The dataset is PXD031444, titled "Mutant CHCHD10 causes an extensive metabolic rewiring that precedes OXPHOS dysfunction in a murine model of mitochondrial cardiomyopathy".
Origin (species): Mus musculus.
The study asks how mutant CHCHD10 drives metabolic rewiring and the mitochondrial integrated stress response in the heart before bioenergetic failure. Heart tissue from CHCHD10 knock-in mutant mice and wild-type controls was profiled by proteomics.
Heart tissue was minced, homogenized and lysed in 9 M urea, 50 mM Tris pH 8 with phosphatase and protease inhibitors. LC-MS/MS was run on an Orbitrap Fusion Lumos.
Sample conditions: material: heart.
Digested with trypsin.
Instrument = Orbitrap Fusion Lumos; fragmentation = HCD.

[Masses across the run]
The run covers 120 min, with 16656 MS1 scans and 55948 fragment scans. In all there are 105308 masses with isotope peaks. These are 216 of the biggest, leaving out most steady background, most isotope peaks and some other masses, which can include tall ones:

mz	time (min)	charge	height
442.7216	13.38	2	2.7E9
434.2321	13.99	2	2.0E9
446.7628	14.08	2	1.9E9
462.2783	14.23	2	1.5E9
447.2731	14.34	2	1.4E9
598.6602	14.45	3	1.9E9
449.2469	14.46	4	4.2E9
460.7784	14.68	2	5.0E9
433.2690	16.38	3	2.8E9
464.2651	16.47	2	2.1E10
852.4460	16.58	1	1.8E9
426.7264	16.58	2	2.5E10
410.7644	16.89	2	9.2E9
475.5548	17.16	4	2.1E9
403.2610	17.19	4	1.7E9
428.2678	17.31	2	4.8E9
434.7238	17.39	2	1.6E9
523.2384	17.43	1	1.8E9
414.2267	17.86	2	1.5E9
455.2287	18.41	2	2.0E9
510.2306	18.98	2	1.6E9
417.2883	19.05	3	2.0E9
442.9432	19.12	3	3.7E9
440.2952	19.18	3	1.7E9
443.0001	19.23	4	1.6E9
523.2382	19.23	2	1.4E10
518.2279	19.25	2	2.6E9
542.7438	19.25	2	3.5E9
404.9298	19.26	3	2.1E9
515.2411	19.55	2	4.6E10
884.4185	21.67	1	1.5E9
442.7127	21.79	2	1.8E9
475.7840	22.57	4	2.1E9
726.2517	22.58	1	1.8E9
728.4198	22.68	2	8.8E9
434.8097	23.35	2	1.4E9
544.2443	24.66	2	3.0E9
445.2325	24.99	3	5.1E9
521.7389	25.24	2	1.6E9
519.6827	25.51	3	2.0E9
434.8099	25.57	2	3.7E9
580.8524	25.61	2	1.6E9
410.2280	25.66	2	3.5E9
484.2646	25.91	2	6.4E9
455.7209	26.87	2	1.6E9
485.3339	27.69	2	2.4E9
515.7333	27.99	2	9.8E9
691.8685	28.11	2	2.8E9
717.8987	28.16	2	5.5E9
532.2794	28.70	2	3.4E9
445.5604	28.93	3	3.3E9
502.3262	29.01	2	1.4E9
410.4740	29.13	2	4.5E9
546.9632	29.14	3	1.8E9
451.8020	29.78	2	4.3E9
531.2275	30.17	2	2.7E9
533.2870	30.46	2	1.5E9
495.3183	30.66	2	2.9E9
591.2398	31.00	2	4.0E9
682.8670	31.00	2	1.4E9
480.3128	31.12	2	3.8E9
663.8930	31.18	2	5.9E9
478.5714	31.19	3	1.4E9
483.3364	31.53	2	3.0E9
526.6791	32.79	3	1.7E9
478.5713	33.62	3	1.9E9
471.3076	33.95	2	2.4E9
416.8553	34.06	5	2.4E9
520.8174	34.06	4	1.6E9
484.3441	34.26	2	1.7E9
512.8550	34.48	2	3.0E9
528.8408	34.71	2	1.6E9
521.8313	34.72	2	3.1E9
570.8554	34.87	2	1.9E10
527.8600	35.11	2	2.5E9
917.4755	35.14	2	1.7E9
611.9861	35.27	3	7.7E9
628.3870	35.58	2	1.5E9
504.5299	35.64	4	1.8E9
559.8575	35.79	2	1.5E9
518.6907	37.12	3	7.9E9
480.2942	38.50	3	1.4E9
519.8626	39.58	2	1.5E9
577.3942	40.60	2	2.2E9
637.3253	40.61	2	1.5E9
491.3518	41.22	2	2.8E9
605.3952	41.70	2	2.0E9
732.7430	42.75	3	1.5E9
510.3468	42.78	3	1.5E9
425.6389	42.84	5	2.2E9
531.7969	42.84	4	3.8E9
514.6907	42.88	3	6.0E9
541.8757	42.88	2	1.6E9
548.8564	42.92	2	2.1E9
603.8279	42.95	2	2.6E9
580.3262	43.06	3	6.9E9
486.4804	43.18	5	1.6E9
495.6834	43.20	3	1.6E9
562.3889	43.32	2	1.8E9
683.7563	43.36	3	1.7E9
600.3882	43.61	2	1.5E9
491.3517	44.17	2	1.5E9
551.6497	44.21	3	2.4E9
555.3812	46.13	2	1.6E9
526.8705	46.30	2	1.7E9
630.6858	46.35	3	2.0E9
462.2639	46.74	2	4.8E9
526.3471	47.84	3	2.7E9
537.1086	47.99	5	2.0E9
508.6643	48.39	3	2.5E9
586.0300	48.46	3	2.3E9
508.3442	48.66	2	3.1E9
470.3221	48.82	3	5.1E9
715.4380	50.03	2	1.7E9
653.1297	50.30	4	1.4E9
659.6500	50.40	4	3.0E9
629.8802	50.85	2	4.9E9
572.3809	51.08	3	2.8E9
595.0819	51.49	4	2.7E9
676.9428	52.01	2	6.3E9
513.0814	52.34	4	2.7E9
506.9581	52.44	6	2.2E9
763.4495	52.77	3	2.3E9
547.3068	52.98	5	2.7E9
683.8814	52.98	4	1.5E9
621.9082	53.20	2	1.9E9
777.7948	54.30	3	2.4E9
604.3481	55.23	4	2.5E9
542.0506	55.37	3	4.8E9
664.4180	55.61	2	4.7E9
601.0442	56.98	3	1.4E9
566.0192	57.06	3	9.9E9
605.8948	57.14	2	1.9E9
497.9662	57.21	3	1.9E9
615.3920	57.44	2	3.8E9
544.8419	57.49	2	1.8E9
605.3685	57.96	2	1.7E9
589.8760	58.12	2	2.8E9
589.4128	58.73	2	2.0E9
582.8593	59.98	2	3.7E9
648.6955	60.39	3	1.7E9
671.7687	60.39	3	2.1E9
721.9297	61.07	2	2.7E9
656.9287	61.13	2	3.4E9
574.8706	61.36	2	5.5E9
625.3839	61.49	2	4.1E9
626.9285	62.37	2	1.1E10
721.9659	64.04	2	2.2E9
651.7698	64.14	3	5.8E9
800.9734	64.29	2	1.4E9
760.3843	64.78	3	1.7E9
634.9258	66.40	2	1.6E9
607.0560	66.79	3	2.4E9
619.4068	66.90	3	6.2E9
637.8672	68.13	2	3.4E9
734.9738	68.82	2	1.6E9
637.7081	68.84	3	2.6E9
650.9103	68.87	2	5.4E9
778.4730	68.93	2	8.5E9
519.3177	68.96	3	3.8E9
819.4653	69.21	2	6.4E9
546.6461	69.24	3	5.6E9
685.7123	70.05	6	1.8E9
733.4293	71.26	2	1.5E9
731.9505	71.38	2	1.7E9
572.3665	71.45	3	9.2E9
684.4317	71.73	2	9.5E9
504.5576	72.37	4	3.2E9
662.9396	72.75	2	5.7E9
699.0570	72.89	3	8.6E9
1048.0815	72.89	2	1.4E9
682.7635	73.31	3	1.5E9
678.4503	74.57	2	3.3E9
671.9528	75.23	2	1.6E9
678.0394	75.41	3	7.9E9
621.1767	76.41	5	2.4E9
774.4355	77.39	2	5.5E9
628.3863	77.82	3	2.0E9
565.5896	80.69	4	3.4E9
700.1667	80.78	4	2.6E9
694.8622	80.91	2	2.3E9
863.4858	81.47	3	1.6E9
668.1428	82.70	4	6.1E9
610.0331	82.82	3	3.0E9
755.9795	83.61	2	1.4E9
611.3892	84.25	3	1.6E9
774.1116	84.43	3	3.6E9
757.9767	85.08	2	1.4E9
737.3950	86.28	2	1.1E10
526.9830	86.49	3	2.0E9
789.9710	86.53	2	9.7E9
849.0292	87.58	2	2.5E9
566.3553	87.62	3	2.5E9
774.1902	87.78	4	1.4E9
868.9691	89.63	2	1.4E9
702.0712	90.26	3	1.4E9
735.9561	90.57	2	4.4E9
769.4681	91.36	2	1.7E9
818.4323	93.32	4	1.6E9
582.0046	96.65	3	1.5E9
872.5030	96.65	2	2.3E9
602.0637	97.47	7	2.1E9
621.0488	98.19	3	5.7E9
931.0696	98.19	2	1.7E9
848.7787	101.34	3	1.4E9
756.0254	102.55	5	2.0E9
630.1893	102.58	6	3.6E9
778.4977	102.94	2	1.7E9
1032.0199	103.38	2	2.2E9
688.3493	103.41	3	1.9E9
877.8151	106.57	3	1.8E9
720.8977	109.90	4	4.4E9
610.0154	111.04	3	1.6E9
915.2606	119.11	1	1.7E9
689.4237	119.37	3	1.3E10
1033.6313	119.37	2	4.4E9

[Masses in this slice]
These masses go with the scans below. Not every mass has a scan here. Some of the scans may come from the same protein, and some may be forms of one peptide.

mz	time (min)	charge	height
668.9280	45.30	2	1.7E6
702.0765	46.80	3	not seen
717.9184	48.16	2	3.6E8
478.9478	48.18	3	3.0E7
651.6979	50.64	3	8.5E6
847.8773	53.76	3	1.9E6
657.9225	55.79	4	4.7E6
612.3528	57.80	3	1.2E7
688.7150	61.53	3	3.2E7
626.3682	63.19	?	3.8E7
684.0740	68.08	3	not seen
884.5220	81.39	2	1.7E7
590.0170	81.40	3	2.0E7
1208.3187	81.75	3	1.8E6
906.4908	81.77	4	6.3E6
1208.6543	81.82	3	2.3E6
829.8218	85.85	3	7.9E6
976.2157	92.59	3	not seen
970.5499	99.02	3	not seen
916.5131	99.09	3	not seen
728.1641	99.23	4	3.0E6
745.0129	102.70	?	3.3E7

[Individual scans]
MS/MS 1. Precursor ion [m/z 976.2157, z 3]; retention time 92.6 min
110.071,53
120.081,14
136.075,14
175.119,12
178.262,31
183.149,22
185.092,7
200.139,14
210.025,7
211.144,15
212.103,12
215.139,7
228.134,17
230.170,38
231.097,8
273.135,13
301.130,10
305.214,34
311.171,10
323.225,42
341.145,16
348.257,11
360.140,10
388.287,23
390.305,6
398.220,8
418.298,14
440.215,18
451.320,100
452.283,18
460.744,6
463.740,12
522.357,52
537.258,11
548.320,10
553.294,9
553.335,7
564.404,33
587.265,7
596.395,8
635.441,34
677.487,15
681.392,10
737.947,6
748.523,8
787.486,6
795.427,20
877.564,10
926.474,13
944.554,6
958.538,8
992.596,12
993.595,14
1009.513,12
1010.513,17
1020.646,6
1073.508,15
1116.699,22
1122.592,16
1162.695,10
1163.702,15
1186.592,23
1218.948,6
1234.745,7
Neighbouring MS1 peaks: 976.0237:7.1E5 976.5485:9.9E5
Peak labels:
| m/z | ion |
|---|---|
| 451.32 | y1 |
| 564.40 | y2 |
| 677.49 | y3 |
| 1116.70 | y7 |
| 452.28 | b1 |
| 553.34 | b2 |
| 681.39 | b3 |
| 795.43 | b4 |
| 926.47 | b5 |
| 1073.51 | b6 |
| 1186.59 | b7 |
| 1009.51 | b6-CH4SO |
| 1122.59 | b7-CH4SO |
| 341.15 | internal-PNE |
| 440.22 | internal-PNEV |
| 110.07 | H immonium |
| 120.08 | F immonium |
| 136.08 | Y immonium |
| 305.21 | intact tag |
| 1010.51 | b6-CH4SO isotope |
Candidate sequences:
1) [+304.2071]-FTQNMM[+15.9949]LPIIHYPNEVIIK[+304.2071] isolated at M+1: 98%

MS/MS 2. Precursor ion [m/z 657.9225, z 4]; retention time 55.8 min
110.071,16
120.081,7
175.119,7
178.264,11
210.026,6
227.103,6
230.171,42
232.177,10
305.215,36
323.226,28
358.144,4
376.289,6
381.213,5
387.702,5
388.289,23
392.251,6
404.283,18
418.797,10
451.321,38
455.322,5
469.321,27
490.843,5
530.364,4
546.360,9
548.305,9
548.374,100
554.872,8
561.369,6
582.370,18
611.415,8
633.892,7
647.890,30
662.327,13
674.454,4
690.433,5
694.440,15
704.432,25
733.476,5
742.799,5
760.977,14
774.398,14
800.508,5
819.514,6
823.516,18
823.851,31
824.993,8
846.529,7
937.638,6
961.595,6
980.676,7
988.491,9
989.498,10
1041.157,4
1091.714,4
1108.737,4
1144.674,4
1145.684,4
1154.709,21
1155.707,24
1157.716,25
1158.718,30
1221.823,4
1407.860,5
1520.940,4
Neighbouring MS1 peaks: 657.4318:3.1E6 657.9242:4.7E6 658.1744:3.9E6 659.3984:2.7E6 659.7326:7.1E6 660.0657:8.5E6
Peak labels:
| m/z | ion |
|---|---|
| 451.32 | y1 |
| 548.37 | y2 |
| 980.68 | y3 |
| 490.84 | y3++ |
| 1108.74 | y4 |
| 554.87 | y4++ |
| 1221.82 | y5 |
| 611.42 | y5++ |
| 733.48 | y7++ |
| 846.53 | y9++ |
| 404.28 | b1 |
| 418.80 | b2++ |
| 937.64 | b3 |
| 469.32 | b3++ |
| 582.37 | b5++ |
| 647.89 | b6++ |
| 1407.86 | b7 |
| 704.43 | b7++ |
| 1520.94 | b8 |
| 760.98 | b8++ |
| 1041.16 | b10++ |
| 694.44 | b10+++ |
| 530.36 | y2-H2O |
| 1091.71 | y4-NH3 |
| 546.36 | y4-NH3++ |
| 376.29 | a1 |
| 227.10 | internal-PE |
| 358.14 | internal-PEM |
| 561.37 | internal-QK[+304.2071] |
| 674.45 | internal-IQK[+304.2071] |
| 305.22 | intact tag |
Candidate sequences:
1) [+304.2071]-VK[+304.2071]TPEMIIQK[+304.2071]PK[+304.2071]: 99%

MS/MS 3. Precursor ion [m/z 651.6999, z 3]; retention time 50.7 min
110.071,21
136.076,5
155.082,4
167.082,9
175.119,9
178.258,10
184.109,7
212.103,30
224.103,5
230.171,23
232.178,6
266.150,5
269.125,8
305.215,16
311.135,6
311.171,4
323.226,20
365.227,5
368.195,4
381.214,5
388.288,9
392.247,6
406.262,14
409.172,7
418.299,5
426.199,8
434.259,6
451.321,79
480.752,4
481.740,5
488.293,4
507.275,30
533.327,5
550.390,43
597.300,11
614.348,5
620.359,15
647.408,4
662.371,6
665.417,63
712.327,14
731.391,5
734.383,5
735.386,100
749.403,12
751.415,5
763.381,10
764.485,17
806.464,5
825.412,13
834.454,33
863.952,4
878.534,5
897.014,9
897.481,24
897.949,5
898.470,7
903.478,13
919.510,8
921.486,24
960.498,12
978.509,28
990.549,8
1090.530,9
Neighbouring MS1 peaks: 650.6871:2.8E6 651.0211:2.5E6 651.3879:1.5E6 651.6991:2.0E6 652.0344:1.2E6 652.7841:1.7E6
Peak labels:
| m/z | ion |
|---|---|
| 451.32 | y1 |
| 550.39 | y2 |
| 665.42 | y3 |
| 764.49 | y4 |
| 878.53 | y5 |
| 488.29 | y6++ |
| 392.25 | b1 |
| 507.28 | b2 |
| 620.36 | b3 |
| 735.39 | b4 |
| 834.45 | b5 |
| 921.49 | b6 |
| 978.51 | b7 |
| 647.41 | y3-H2O |
| 903.48 | b6-H2O |
| 960.50 | b7-H2O |
| 806.46 | a5 |
| 155.08 | internal-GP |
| 184.11 | internal-PN-CO |
| 212.10 | internal-PN |
| 269.13 | internal-GPN |
| 311.17 | internal-PNV |
| 368.20 | internal-GPNV |
| 426.20 | internal-PNVD |
| 305.22 | intact tag |
Candidate sequences:
1) [+304.2071]-SDIDVSGPNVDVK[+304.2071]: 99%

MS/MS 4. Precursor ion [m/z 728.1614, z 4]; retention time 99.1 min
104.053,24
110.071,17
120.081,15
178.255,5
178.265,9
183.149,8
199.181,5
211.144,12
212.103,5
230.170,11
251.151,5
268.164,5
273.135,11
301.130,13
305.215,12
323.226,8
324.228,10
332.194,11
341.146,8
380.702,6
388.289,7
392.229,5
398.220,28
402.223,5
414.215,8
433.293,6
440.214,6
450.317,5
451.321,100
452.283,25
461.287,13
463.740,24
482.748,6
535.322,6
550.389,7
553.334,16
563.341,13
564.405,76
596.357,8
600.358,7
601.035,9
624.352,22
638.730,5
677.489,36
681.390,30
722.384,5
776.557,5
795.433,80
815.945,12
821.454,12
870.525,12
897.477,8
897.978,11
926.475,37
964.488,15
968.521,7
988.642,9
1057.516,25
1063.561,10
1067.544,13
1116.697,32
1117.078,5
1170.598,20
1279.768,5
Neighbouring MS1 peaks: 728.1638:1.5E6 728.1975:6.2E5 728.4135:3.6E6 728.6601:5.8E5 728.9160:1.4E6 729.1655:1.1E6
Peak labels:
| m/z | ion |
|---|---|
| 451.32 | y1 |
| 564.41 | y2 |
| 677.49 | y3 |
| 776.56 | y4 |
| 1116.70 | y7 |
| 1279.77 | y8 |
| 870.53 | y12++ |
| 452.28 | b1 |
| 553.33 | b2 |
| 681.39 | b3 |
| 795.43 | b4 |
| 926.48 | b5 |
| 1057.52 | b6 |
| 1170.60 | b7 |
| 815.95 | b11++ |
| 897.48 | b12++ |
| 1067.54 | b15++ |
| 1117.08 | b16++ |
| 535.32 | b2-H2O |
| 183.15 | internal-LP-CO |
| 211.14 | internal-LP |
| 212.10 | internal-PN |
| 251.15 | internal-IH |
| 273.14 | internal-HY-CO |
| 301.13 | internal-HY |
| 324.23 | internal-LPI |
| 341.15 | internal-PNE |
| 414.22 | internal-IHY |
| 440.21 | internal-PNEV |
| 461.29 | internal-PIIH |
| 624.35 | internal-PIIHY |
| 104.05 | M immonium |
| 110.07 | H immonium |
| 120.08 | F immonium |
| 305.22 | intact tag |
| 897.98 | b12++ isotope |
Candidate sequences:
1) [+304.2071]-FTQNMMLPIIHYPNEVIIK[+304.2071]: 99%

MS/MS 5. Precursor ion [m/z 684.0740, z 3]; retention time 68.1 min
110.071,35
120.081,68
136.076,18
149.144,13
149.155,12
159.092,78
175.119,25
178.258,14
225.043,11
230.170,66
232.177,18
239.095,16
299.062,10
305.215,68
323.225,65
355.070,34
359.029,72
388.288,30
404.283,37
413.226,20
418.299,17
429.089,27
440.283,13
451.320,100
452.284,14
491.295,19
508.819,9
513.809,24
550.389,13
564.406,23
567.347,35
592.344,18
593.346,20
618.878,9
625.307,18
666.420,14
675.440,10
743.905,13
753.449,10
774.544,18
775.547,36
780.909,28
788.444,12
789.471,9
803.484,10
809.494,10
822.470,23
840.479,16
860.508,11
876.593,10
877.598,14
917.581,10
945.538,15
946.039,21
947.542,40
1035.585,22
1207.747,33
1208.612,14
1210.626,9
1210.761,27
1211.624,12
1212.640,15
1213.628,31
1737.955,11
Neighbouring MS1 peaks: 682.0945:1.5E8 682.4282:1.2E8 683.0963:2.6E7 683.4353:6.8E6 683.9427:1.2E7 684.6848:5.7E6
Peak labels:
| m/z | ion |
|---|---|
| 451.32 | y1 |
| 564.41 | y2 |
| 809.49 | y4 |
| 1035.59 | y6 |
| 452.28 | b1 |
| 743.91 | b7++ |
| 120.08 | F immonium |
| 305.22 | intact tag |
Candidate sequences:
1) [+304.2071]-FK[+304.2071]MPEMNIK[+304.2071]: 99%

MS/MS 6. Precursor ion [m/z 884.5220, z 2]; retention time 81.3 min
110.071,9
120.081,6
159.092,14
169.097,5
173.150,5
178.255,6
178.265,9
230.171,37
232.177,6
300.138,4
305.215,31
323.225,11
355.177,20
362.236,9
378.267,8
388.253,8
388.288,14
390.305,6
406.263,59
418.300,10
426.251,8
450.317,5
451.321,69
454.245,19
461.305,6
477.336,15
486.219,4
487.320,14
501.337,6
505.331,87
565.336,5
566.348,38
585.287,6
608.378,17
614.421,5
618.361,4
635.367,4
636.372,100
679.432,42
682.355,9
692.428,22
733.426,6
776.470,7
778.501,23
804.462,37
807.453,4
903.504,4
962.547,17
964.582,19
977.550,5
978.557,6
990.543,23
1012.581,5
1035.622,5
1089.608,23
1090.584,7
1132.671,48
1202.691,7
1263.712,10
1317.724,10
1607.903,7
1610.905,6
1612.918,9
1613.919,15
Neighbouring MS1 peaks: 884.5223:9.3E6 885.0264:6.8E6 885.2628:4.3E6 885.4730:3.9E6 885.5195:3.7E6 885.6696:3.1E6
Peak labels:
| m/z | ion |
|---|---|
| 451.32 | y1 |
| 566.35 | y2 |
| 679.43 | y3 |
| 778.50 | y4 |
| 964.58 | y5 |
| 1035.62 | y6 |
| 1132.67 | y7 |
| 1263.71 | y8 |
| 406.26 | b1 |
| 505.33 | b2 |
| 636.37 | b3 |
| 733.43 | b4 |
| 804.46 | b5 |
| 990.54 | b6 |
| 1089.61 | b7 |
| 1202.69 | b8 |
| 1317.72 | b9 |
| 487.32 | b2-H2O |
| 618.36 | b3-H2O |
| 378.27 | a1 |
| 477.34 | a2 |
| 608.38 | a3 |
| 776.47 | a5 |
| 962.55 | a6 |
| 169.10 | internal-PA |
| 300.14 | internal-MPA |
| 355.18 | internal-PAW |
| 454.25 | internal-PAWV |
| 486.22 | internal-MPAW |
| 682.36 | internal-PAWVID |
| 159.09 | W immonium |
| 305.22 | intact tag |
Candidate sequences:
1) [+304.2071]-TVMPAWVIDK[+304.2071]: 99%

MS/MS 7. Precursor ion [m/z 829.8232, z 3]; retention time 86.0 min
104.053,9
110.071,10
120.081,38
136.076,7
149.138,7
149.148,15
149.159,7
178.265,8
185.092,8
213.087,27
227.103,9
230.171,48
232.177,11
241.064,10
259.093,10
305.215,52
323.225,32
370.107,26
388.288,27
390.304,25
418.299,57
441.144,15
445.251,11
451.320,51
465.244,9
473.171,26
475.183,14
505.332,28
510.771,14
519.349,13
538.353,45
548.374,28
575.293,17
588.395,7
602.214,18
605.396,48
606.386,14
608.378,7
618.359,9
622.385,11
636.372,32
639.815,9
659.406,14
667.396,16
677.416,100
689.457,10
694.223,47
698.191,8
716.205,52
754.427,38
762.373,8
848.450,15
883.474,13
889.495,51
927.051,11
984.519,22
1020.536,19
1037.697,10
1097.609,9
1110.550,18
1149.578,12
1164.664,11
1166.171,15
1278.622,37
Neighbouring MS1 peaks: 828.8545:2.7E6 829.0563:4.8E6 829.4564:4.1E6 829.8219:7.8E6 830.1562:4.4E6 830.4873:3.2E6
Peak labels:
| m/z | ion |
|---|---|
| 451.32 | y1 |
| 548.37 | y2 |
| 605.40 | y3 |
| 1037.70 | y4 |
| 519.35 | y4++ |
| 689.46 | y7++ |
| 418.30 | b1 |
| 505.33 | b2 |
| 636.37 | b3 |
| 848.45 | b5 |
| 1110.55 | b7 |
| 618.36 | b3-H2O |
| 390.30 | a1 |
| 608.38 | a3 |
| 475.18 | internal-PDFD |
| 104.05 | M immonium |
| 120.08 | F immonium |
| 305.22 | intact tag |
Candidate sequences:
1) [+304.2071]-ISMPDFDLNLK[+304.2071]GPK[+304.2071]: 99%

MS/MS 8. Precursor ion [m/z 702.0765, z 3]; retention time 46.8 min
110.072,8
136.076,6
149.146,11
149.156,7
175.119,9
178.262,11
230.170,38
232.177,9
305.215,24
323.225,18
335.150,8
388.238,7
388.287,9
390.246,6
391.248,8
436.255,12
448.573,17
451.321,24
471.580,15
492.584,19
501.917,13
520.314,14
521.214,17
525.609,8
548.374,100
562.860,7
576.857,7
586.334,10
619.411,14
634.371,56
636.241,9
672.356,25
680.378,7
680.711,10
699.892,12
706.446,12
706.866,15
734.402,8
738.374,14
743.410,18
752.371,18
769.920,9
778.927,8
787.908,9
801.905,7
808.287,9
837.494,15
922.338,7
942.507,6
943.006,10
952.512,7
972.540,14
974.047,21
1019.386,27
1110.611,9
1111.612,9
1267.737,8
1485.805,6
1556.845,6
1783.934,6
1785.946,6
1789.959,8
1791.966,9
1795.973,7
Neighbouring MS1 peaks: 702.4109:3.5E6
Peak labels:
| m/z | ion |
|---|---|
| 451.32 | y1 |
| 548.37 | y2 |
| 619.41 | y3 |
| 706.45 | y4 |
| 952.51 | y6 |
| 436.26 | b1 |
| 520.31 | b4++ |
| 576.86 | b5++ |
| 1267.74 | b6 |
| 634.37 | b6++ |
| 699.89 | b7++ |
| 1485.81 | b8 |
| 743.41 | b8++ |
| 1556.85 | b9 |
| 778.93 | b9++ |
| 734.40 | b8-H2O++ |
| 769.92 | b9-H2O++ |
| 305.22 | intact tag |
Candidate sequences:
1) [+304.2071]-MK[+304.2071]GNLDMSAPK[+304.2071]: 99%

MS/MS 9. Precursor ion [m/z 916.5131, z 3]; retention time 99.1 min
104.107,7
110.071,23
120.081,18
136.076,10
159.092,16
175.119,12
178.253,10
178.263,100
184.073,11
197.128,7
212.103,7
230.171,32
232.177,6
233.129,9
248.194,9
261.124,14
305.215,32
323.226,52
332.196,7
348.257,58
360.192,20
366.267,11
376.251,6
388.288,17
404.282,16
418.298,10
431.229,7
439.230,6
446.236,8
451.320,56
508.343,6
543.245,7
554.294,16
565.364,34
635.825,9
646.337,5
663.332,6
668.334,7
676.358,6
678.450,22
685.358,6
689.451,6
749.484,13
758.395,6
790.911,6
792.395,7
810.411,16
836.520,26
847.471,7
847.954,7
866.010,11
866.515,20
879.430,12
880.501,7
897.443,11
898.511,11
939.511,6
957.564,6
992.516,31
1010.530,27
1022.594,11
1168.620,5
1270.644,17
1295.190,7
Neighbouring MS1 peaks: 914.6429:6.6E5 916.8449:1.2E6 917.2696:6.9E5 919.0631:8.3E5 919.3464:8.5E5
Peak labels:
| m/z | ion |
|---|---|
| 451.32 | y1 |
| 565.36 | y2 |
| 678.45 | y3 |
| 749.48 | y4 |
| 836.52 | y5 |
| 1022.59 | y6 |
| 439.23 | b4 |
| 668.33 | b6 |
| 810.41 | b8 |
| 897.44 | b9 |
| 1010.53 | b10 |
| 554.29 | b11++ |
| 1270.64 | b12 |
| 635.83 | b12++ |
| 685.36 | b13++ |
| 792.40 | b8-H2O |
| 879.43 | b9-H2O |
| 992.52 | b10-H2O |
| 676.36 | b13-H2O++ |
| 360.19 | internal-PYV |
| 431.23 | internal-PYVA |
| 110.07 | H immonium |
| 136.08 | Y immonium |
| 159.09 | W immonium |
| 305.22 | intact tag |
Candidate sequences:
1) SLTHTQAASLPYVALTAWSAINK[+304.2071]: 99%

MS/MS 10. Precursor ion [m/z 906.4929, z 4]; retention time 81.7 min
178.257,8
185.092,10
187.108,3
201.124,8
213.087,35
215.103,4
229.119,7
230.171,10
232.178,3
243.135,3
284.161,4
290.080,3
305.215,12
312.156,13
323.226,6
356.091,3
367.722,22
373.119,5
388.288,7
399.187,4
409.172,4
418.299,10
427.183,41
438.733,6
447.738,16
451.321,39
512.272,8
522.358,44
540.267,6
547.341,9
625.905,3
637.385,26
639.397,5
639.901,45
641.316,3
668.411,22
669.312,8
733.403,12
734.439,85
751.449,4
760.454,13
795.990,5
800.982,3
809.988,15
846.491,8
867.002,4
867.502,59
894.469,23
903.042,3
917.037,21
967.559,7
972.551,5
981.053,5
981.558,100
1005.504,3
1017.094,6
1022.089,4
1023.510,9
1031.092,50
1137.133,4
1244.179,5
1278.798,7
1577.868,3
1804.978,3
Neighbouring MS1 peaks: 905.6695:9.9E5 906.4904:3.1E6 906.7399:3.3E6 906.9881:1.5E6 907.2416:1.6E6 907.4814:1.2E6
Peak labels:
| m/z | ion |
|---|---|
| 451.32 | y1 |
| 522.36 | y2 |
| 637.39 | y3 |
| 734.44 | y4 |
| 367.72 | y4++ |
| 894.47 | y5 |
| 447.74 | y5++ |
| 1023.51 | y6 |
| 418.30 | b1 |
| 547.34 | b2 |
| 733.40 | b4 |
| 846.49 | b5 |
| 1278.80 | b6 |
| 639.90 | b6++ |
| 668.41 | b7++ |
| 760.45 | b9++ |
| 809.99 | b10++ |
| 867.50 | b11++ |
| 917.04 | b12++ |
| 981.56 | b13++ |
| 1031.09 | b14++ |
| 1137.13 | b16++ |
| 1244.18 | b18++ |
| 438.73 | y5-H2O++ |
| 1005.50 | y6-H2O |
| 751.45 | b9-H2O++ |
| 800.98 | b10-H2O++ |
| 972.55 | b13-H2O++ |
| 1022.09 | b14-H2O++ |
| 185.09 | internal-PS |
| 187.11 | internal-SV |
| 201.12 | internal-VE-CO |
| 213.09 | internal-PD |
| 215.10 | internal-VD |
| 229.12 | internal-VE |
| 243.14 | internal-EL |
| 284.16 | internal-PSV |
| 290.08 | internal-EC[+57.0215] |
| 312.16 | internal-VPD |
| 373.12 | internal-C[+57.0215]PD |
| 399.19 | internal-PSVD |
| 427.18 | internal-PDVD |
| 540.27 | internal-PDVDL |
| 669.31 | internal-PDVDLE |
| 305.22 | intact tag |
Candidate sequences:
1) [+304.2071]-LEGELK[+304.2071]GPSVDVEVPDVDLEC[+57.0215]PDAK[+304.2071]: 99%

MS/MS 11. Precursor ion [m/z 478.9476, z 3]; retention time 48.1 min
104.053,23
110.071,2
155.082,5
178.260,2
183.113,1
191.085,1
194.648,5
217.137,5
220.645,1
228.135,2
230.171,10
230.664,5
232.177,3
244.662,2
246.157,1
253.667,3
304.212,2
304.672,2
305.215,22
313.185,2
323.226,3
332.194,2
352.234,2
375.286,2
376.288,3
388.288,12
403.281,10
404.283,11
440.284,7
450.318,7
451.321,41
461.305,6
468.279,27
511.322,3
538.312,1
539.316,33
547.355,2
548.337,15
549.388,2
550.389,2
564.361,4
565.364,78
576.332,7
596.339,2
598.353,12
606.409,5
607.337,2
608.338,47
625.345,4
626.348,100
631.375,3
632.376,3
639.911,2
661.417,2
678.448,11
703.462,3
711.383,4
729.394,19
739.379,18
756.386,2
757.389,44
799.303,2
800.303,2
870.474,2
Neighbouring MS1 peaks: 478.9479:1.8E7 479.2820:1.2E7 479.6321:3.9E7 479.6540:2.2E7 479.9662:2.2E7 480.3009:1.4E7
Peak labels:
| m/z | ion |
|---|---|
| 451.32 | y1 |
| 565.36 | y2 |
| 678.45 | y3 |
| 468.28 | b1 |
| 539.32 | b2 |
| 626.35 | b3 |
| 757.39 | b4 |
| 870.47 | b5 |
| 547.36 | y2-H2O |
| 548.34 | y2-NH3 |
| 661.42 | y3-NH3 |
| 608.34 | b3-H2O |
| 739.38 | b4-H2O |
| 440.28 | a1 |
| 511.32 | a2 |
| 598.35 | a3 |
| 729.39 | a4 |
| 228.14 | internal-IN |
| 104.05 | M immonium |
| 305.22 | intact tag |
Candidate sequences:
1) [+304.2071]-YASMINK[+304.2071]: 99%

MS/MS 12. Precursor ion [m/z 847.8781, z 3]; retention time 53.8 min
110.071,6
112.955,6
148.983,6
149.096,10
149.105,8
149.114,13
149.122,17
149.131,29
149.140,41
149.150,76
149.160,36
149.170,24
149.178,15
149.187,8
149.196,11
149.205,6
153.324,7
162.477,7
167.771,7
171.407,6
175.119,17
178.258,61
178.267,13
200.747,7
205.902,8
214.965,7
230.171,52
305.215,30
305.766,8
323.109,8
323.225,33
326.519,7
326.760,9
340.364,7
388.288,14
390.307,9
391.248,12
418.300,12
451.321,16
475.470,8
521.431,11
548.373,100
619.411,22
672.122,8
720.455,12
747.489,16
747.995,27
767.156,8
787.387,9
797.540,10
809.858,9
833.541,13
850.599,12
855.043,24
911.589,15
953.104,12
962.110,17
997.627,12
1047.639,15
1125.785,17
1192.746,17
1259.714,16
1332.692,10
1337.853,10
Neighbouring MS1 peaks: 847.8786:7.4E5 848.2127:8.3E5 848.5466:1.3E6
Peak labels:
| m/z | ion |
|---|---|
| 451.32 | y1 |
| 548.37 | y2 |
| 619.41 | y3 |
| 720.46 | y4 |
| 833.54 | y5 |
| 1047.64 | y7 |
| 1259.71 | y9 |
| 418.30 | b1 |
| 850.60 | b2 |
| 748.00 | b5++ |
| 855.04 | b7++ |
| 911.59 | b8++ |
| 962.11 | b9++ |
| 997.63 | b10++ |
| 953.10 | b9-H2O++ |
| 390.31 | a1 |
| 305.22 | intact tag |
Candidate sequences:
1) [+304.2071]-LK[+304.2071]K[+304.2071]PDVDITAPK[+304.2071]: 99%

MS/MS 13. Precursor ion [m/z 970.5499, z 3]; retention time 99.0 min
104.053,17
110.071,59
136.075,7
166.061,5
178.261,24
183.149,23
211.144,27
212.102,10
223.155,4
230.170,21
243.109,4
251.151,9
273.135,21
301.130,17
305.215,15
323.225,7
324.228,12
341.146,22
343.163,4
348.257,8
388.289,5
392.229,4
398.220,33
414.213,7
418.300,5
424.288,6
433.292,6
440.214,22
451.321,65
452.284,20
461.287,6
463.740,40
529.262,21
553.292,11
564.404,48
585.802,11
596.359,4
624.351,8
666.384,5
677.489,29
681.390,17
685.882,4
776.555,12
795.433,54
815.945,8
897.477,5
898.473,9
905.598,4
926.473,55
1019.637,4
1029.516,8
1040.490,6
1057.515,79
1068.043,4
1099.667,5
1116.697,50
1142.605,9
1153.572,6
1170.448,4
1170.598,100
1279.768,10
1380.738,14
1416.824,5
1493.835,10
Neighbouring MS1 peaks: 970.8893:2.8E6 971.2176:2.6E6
The same neutral mass as scan 4, in a different charge state and at about the same time. Shared peaks include scan 4's b11++, b12++, y1, y2, y3, y4, y7 and y8.
Peak labels:
| m/z | ion |
|---|---|
| 451.32 | y1 |
| 564.40 | y2 |
| 677.49 | y3 |
| 776.56 | y4 |
| 905.60 | y5 |
| 1019.64 | y6 |
| 1116.70 | y7 |
| 1279.77 | y8 |
| 1416.82 | y9 |
| 452.28 | b1 |
| 681.39 | b3 |
| 795.43 | b4 |
| 926.47 | b5 |
| 1057.52 | b6 |
| 1170.60 | b7 |
| 1380.74 | b9 |
| 815.95 | b11++ |
| 897.48 | b12++ |
| 1099.67 | y7-NH3 |
| 1040.49 | b6-NH3 |
| 1153.57 | b7-NH3 |
| 424.29 | a1 |
| 898.47 | a5 |
| 1029.52 | a6 |
| 1142.61 | a7 |
| 183.15 | internal-LP-CO |
| 211.14 | internal-LP |
| 212.10 | internal-PN |
| 223.16 | internal-IH-CO |
| 243.11 | internal-QN |
| 251.15 | internal-IH |
| 273.14 | internal-HY-CO |
| 301.13 | internal-HY |
| 324.23 | internal-LPI |
| 341.15 | internal-PNE |
| 343.16 | internal-NEV |
| 414.21 | internal-IHY |
| 440.21 | internal-PNEV |
| 461.29 | internal-PIIH |
| 624.35 | internal-PIIHY |
| 666.38 | internal-PNEVII |
| 104.05 | M immonium |
| 110.07 | H immonium |
| 136.08 | Y immonium |
| 305.22 | intact tag |
Candidate sequences:
1) [+304.2071]-FTQNMMLPIIHYPNEVIIK[+304.2071]: 99%

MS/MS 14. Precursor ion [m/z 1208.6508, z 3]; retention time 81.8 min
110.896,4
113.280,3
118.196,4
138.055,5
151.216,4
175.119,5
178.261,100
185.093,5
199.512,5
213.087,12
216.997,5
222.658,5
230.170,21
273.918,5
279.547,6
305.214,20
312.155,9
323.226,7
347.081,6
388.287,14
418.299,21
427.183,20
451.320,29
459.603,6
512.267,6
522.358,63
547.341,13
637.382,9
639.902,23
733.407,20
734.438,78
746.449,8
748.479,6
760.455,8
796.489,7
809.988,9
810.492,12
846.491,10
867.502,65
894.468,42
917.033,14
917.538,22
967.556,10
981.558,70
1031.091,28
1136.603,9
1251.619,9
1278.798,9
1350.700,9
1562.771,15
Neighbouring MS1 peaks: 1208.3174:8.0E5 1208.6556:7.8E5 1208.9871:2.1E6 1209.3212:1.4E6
Peak labels:
| m/z | ion |
|---|---|
| 451.32 | y1 |
| 522.36 | y2 |
| 637.38 | y3 |
| 734.44 | y4 |
| 894.47 | y5 |
| 1136.60 | y7 |
| 1251.62 | y8 |
| 1350.70 | y9 |
| 1562.77 | y11 |
| 418.30 | b1 |
| 547.34 | b2 |
| 733.41 | b4 |
| 846.49 | b5 |
| 1278.80 | b6 |
| 639.90 | b6++ |
| 760.46 | b9++ |
| 809.99 | b10++ |
| 867.50 | b11++ |
| 917.03 | b12++ |
| 981.56 | b13++ |
| 1031.09 | b14++ |
| 185.09 | internal-PS |
| 213.09 | internal-PD |
| 312.16 | internal-VPD |
| 427.18 | internal-PDVD |
| 305.21 | intact tag |
| 810.49 | b10++ isotope |
| 917.54 | b12++ isotope |
Candidate sequences:
1) [+304.2071]-LEGELK[+304.2071]GPSVDVEVPDVDLEC[+57.0215]PDAK[+304.2071] isolated at M+1: 99%

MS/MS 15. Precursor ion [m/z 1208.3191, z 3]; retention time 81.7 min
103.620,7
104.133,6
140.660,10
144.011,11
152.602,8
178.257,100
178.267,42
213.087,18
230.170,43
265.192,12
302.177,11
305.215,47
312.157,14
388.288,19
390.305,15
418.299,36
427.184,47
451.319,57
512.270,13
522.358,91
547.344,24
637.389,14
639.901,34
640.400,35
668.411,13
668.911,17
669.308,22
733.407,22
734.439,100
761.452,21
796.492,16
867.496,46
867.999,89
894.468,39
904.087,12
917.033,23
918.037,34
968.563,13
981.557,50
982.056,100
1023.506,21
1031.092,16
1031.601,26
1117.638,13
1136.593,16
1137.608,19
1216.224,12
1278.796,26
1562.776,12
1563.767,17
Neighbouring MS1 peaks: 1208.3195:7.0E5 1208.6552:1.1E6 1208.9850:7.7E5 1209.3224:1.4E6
Same neutral mass as scan 10, at another charge and at about the same time. Shared peaks include that scan's b13++, b14++, y1, y2, y3, y4, y5 and y6.
Peak labels:
| m/z | ion |
|---|---|
| 451.32 | y1 |
| 522.36 | y2 |
| 637.39 | y3 |
| 734.44 | y4 |
| 894.47 | y5 |
| 1023.51 | y6 |
| 1136.59 | y7 |
| 1562.78 | y11 |
| 418.30 | b1 |
| 547.34 | b2 |
| 733.41 | b4 |
| 1278.80 | b6 |
| 639.90 | b6++ |
| 668.41 | b7++ |
| 867.50 | b11++ |
| 917.03 | b12++ |
| 981.56 | b13++ |
| 1031.09 | b14++ |
| 390.31 | a1 |
| 213.09 | internal-PD |
| 312.16 | internal-VPD |
| 427.18 | internal-PDVD |
| 669.31 | internal-PDVDLE |
| 305.22 | intact tag |
| 640.40 | b6++ isotope |
| 668.91 | b7++ isotope |
| 868.00 | b11++ isotope |
| 982.06 | b13++ isotope |
| 1031.60 | b14++ isotope |
| 1563.77 | y11 isotope |
Candidate sequences:
1) [+304.2071]-LEGELK[+304.2071]GPSVDVEVPDVDLEC[+57.0215]PDAK[+304.2071]: 99%

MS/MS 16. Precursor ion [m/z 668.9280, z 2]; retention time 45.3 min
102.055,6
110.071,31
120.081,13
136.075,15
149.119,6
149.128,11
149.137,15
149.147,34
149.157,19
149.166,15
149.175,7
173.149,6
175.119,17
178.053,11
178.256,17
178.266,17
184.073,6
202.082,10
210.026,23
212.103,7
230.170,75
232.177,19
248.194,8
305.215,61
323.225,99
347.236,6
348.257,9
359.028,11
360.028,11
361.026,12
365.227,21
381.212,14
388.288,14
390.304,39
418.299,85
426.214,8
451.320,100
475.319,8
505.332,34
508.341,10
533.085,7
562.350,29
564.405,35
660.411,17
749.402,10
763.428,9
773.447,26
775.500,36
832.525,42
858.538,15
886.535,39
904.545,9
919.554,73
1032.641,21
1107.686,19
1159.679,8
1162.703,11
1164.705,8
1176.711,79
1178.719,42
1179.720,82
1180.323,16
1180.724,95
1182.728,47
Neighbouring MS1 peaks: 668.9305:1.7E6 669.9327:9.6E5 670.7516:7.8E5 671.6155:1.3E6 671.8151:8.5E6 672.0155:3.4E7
Peak labels:
| m/z | ion |
|---|---|
| 451.32 | y1 |
| 564.41 | y2 |
| 775.50 | y4 |
| 832.53 | y5 |
| 919.55 | y6 |
| 418.30 | b1 |
| 505.33 | b2 |
| 562.35 | b3 |
| 773.45 | b5 |
| 886.54 | b6 |
| 390.30 | a1 |
| 858.54 | a6 |
| 660.41 | prec-NH3++ |
| 305.22 | intact tag |
Candidate sequences:
1) [+304.2071]-LSGPNLK[+304.2071]: 95%

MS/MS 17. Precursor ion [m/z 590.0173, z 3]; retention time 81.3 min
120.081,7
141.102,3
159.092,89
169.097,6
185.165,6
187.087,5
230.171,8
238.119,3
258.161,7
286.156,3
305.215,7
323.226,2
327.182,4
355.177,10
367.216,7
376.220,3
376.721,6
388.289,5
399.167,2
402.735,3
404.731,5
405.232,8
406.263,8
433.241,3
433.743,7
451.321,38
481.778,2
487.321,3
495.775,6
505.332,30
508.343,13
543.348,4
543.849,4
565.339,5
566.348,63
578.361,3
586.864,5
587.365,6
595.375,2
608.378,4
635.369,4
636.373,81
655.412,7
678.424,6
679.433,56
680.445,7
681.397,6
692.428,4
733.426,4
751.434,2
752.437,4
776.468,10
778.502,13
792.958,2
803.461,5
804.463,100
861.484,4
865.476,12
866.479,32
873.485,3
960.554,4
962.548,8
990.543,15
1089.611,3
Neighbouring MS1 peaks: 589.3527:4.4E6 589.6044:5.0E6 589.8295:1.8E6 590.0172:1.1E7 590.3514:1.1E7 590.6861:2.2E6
The same neutral mass as scan 6, in a different charge state and at about the same time. The peaks in common include that scan's b4, b5, b6, b7, y1, y2, y3 and y4.
Peak labels:
| m/z | ion |
|---|---|
| 451.32 | y1 |
| 566.35 | y2 |
| 679.43 | y3 |
| 778.50 | y4 |
| 406.26 | b1 |
| 505.33 | b2 |
| 636.37 | b3 |
| 733.43 | b4 |
| 804.46 | b5 |
| 990.54 | b6 |
| 1089.61 | b7 |
| 487.32 | b2-H2O |
| 608.38 | a3 |
| 776.47 | a5 |
| 962.55 | a6 |
| 141.10 | internal-PA-CO |
| 169.10 | internal-PA |
| 258.16 | internal-WV-CO |
| 286.16 | internal-WV |
| 355.18 | internal-PAW |
| 159.09 | W immonium |
| 305.22 | intact tag |
Candidate sequences:
1) [+304.2071]-TVMPAWVIDK[+304.2071]: 99%

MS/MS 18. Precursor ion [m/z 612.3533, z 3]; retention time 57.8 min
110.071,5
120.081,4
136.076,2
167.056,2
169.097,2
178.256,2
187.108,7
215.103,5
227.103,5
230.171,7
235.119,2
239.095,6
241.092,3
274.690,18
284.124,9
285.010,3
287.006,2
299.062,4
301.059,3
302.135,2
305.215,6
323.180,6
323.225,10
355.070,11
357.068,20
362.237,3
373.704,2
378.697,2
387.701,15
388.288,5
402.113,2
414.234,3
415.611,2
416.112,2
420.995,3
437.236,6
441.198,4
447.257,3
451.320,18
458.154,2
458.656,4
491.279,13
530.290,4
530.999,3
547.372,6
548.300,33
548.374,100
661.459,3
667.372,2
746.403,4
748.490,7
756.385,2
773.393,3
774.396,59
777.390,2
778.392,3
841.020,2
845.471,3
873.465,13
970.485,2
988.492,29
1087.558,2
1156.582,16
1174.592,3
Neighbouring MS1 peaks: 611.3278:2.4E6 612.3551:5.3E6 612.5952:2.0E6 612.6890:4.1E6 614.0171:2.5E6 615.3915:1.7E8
Peak labels:
| m/z | ion |
|---|---|
| 451.32 | y1 |
| 548.37 | y2 |
| 274.69 | y2++ |
| 661.46 | y3 |
| 748.49 | y4 |
| 362.24 | b1 |
| 491.28 | b2 |
| 548.30 | b3 |
| 774.40 | b5 |
| 873.47 | b6 |
| 988.49 | b7 |
| 1087.56 | b8 |
| 1174.59 | b9 |
| 530.29 | b3-H2O |
| 756.39 | b5-H2O |
| 970.49 | b7-H2O |
| 1156.58 | b9-H2O |
| 746.40 | a5 |
| 845.47 | a6 |
| 169.10 | internal-VS-H2O |
| 187.11 | internal-VS |
| 215.10 | internal-VD |
| 227.10 | internal-PE |
| 284.12 | internal-EGP |
| 302.14 | internal-DVS |
| 441.20 | internal-PEVD |
| 305.22 | intact tag |
Candidate sequences:
1) [+304.2071]-GEGPEVDVSLPK[+304.2071]: 99%

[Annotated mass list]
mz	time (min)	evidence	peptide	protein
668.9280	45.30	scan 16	[+304.2071]-LSGPNLK[+304.2071]	Ahnak
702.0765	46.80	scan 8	[+304.2071]-MK[+304.2071]GNLDMSAPK[+304.2071]	Ahnak
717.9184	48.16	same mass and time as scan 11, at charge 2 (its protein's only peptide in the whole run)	[+304.2071]-YASMINK[+304.2071]	Ndufa3 (rests on one peptide)
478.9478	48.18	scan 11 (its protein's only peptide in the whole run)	[+304.2071]-YASMINK[+304.2071]	Ndufa3 (rests on one peptide)
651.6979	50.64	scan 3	[+304.2071]-SDIDVSGPNVDVK[+304.2071]	Ahnak
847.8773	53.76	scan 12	[+304.2071]-LK[+304.2071]K[+304.2071]PDVDITAPK[+304.2071]	Ahnak
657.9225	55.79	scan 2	[+304.2071]-VK[+304.2071]TPEMIIQK[+304.2071]PK[+304.2071]	Ahnak
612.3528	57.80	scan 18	[+304.2071]-GEGPEVDVSLPK[+304.2071]	Ahnak
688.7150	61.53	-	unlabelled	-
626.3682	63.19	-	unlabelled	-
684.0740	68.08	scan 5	[+304.2071]-FK[+304.2071]MPEMNIK[+304.2071]	Ahnak
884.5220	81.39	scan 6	[+304.2071]-TVMPAWVIDK[+304.2071]	Rtn4ip1
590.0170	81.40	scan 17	[+304.2071]-TVMPAWVIDK[+304.2071]	Rtn4ip1
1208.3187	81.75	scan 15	[+304.2071]-LEGELK[+304.2071]GPSVDVEVPDVDLEC[+57.0215]PDAK[+304.2071]	Ahnak
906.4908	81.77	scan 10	[+304.2071]-LEGELK[+304.2071]GPSVDVEVPDVDLEC[+57.0215]PDAK[+304.2071]	Ahnak
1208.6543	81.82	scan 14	[+304.2071]-LEGELK[+304.2071]GPSVDVEVPDVDLEC[+57.0215]PDAK[+304.2071] isolated at M+1	Ahnak
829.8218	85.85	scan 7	[+304.2071]-ISMPDFDLNLK[+304.2071]GPK[+304.2071]	Ahnak
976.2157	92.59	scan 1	[+304.2071]-FTQNMM[+15.9949]LPIIHYPNEVIIK[+304.2071] isolated at M+1	Rtn4ip1
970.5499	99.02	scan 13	[+304.2071]-FTQNMMLPIIHYPNEVIIK[+304.2071]	Rtn4ip1
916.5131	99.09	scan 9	SLTHTQAASLPYVALTAWSAINK[+304.2071]	Rtn4ip1
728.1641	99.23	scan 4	[+304.2071]-FTQNMMLPIIHYPNEVIIK[+304.2071]	Rtn4ip1
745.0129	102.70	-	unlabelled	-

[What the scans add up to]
- Scans 1, 4, 6, 9, 13 and 17: 3 peptides of NAD(P)H oxidoreductase RTN4IP1, mitochondrial (Rtn4ip1, Q924D0). These scans cover residues 41-50, 59-77 and 172-194 of its 396 residues.
- Scans 2, 3, 5, 7, 8, 10, 12, 14, 15, 16 and 18: 9 peptides of AHNAK nucleoprotein (Ahnak, E9Q616). These scans cover residues 494-505, 903-915, 1080-1090, 1308-1316, 1992-2016, 3101-3112, 3345-3356, 4237-4250 and 4677-4683 of its 5656 residues.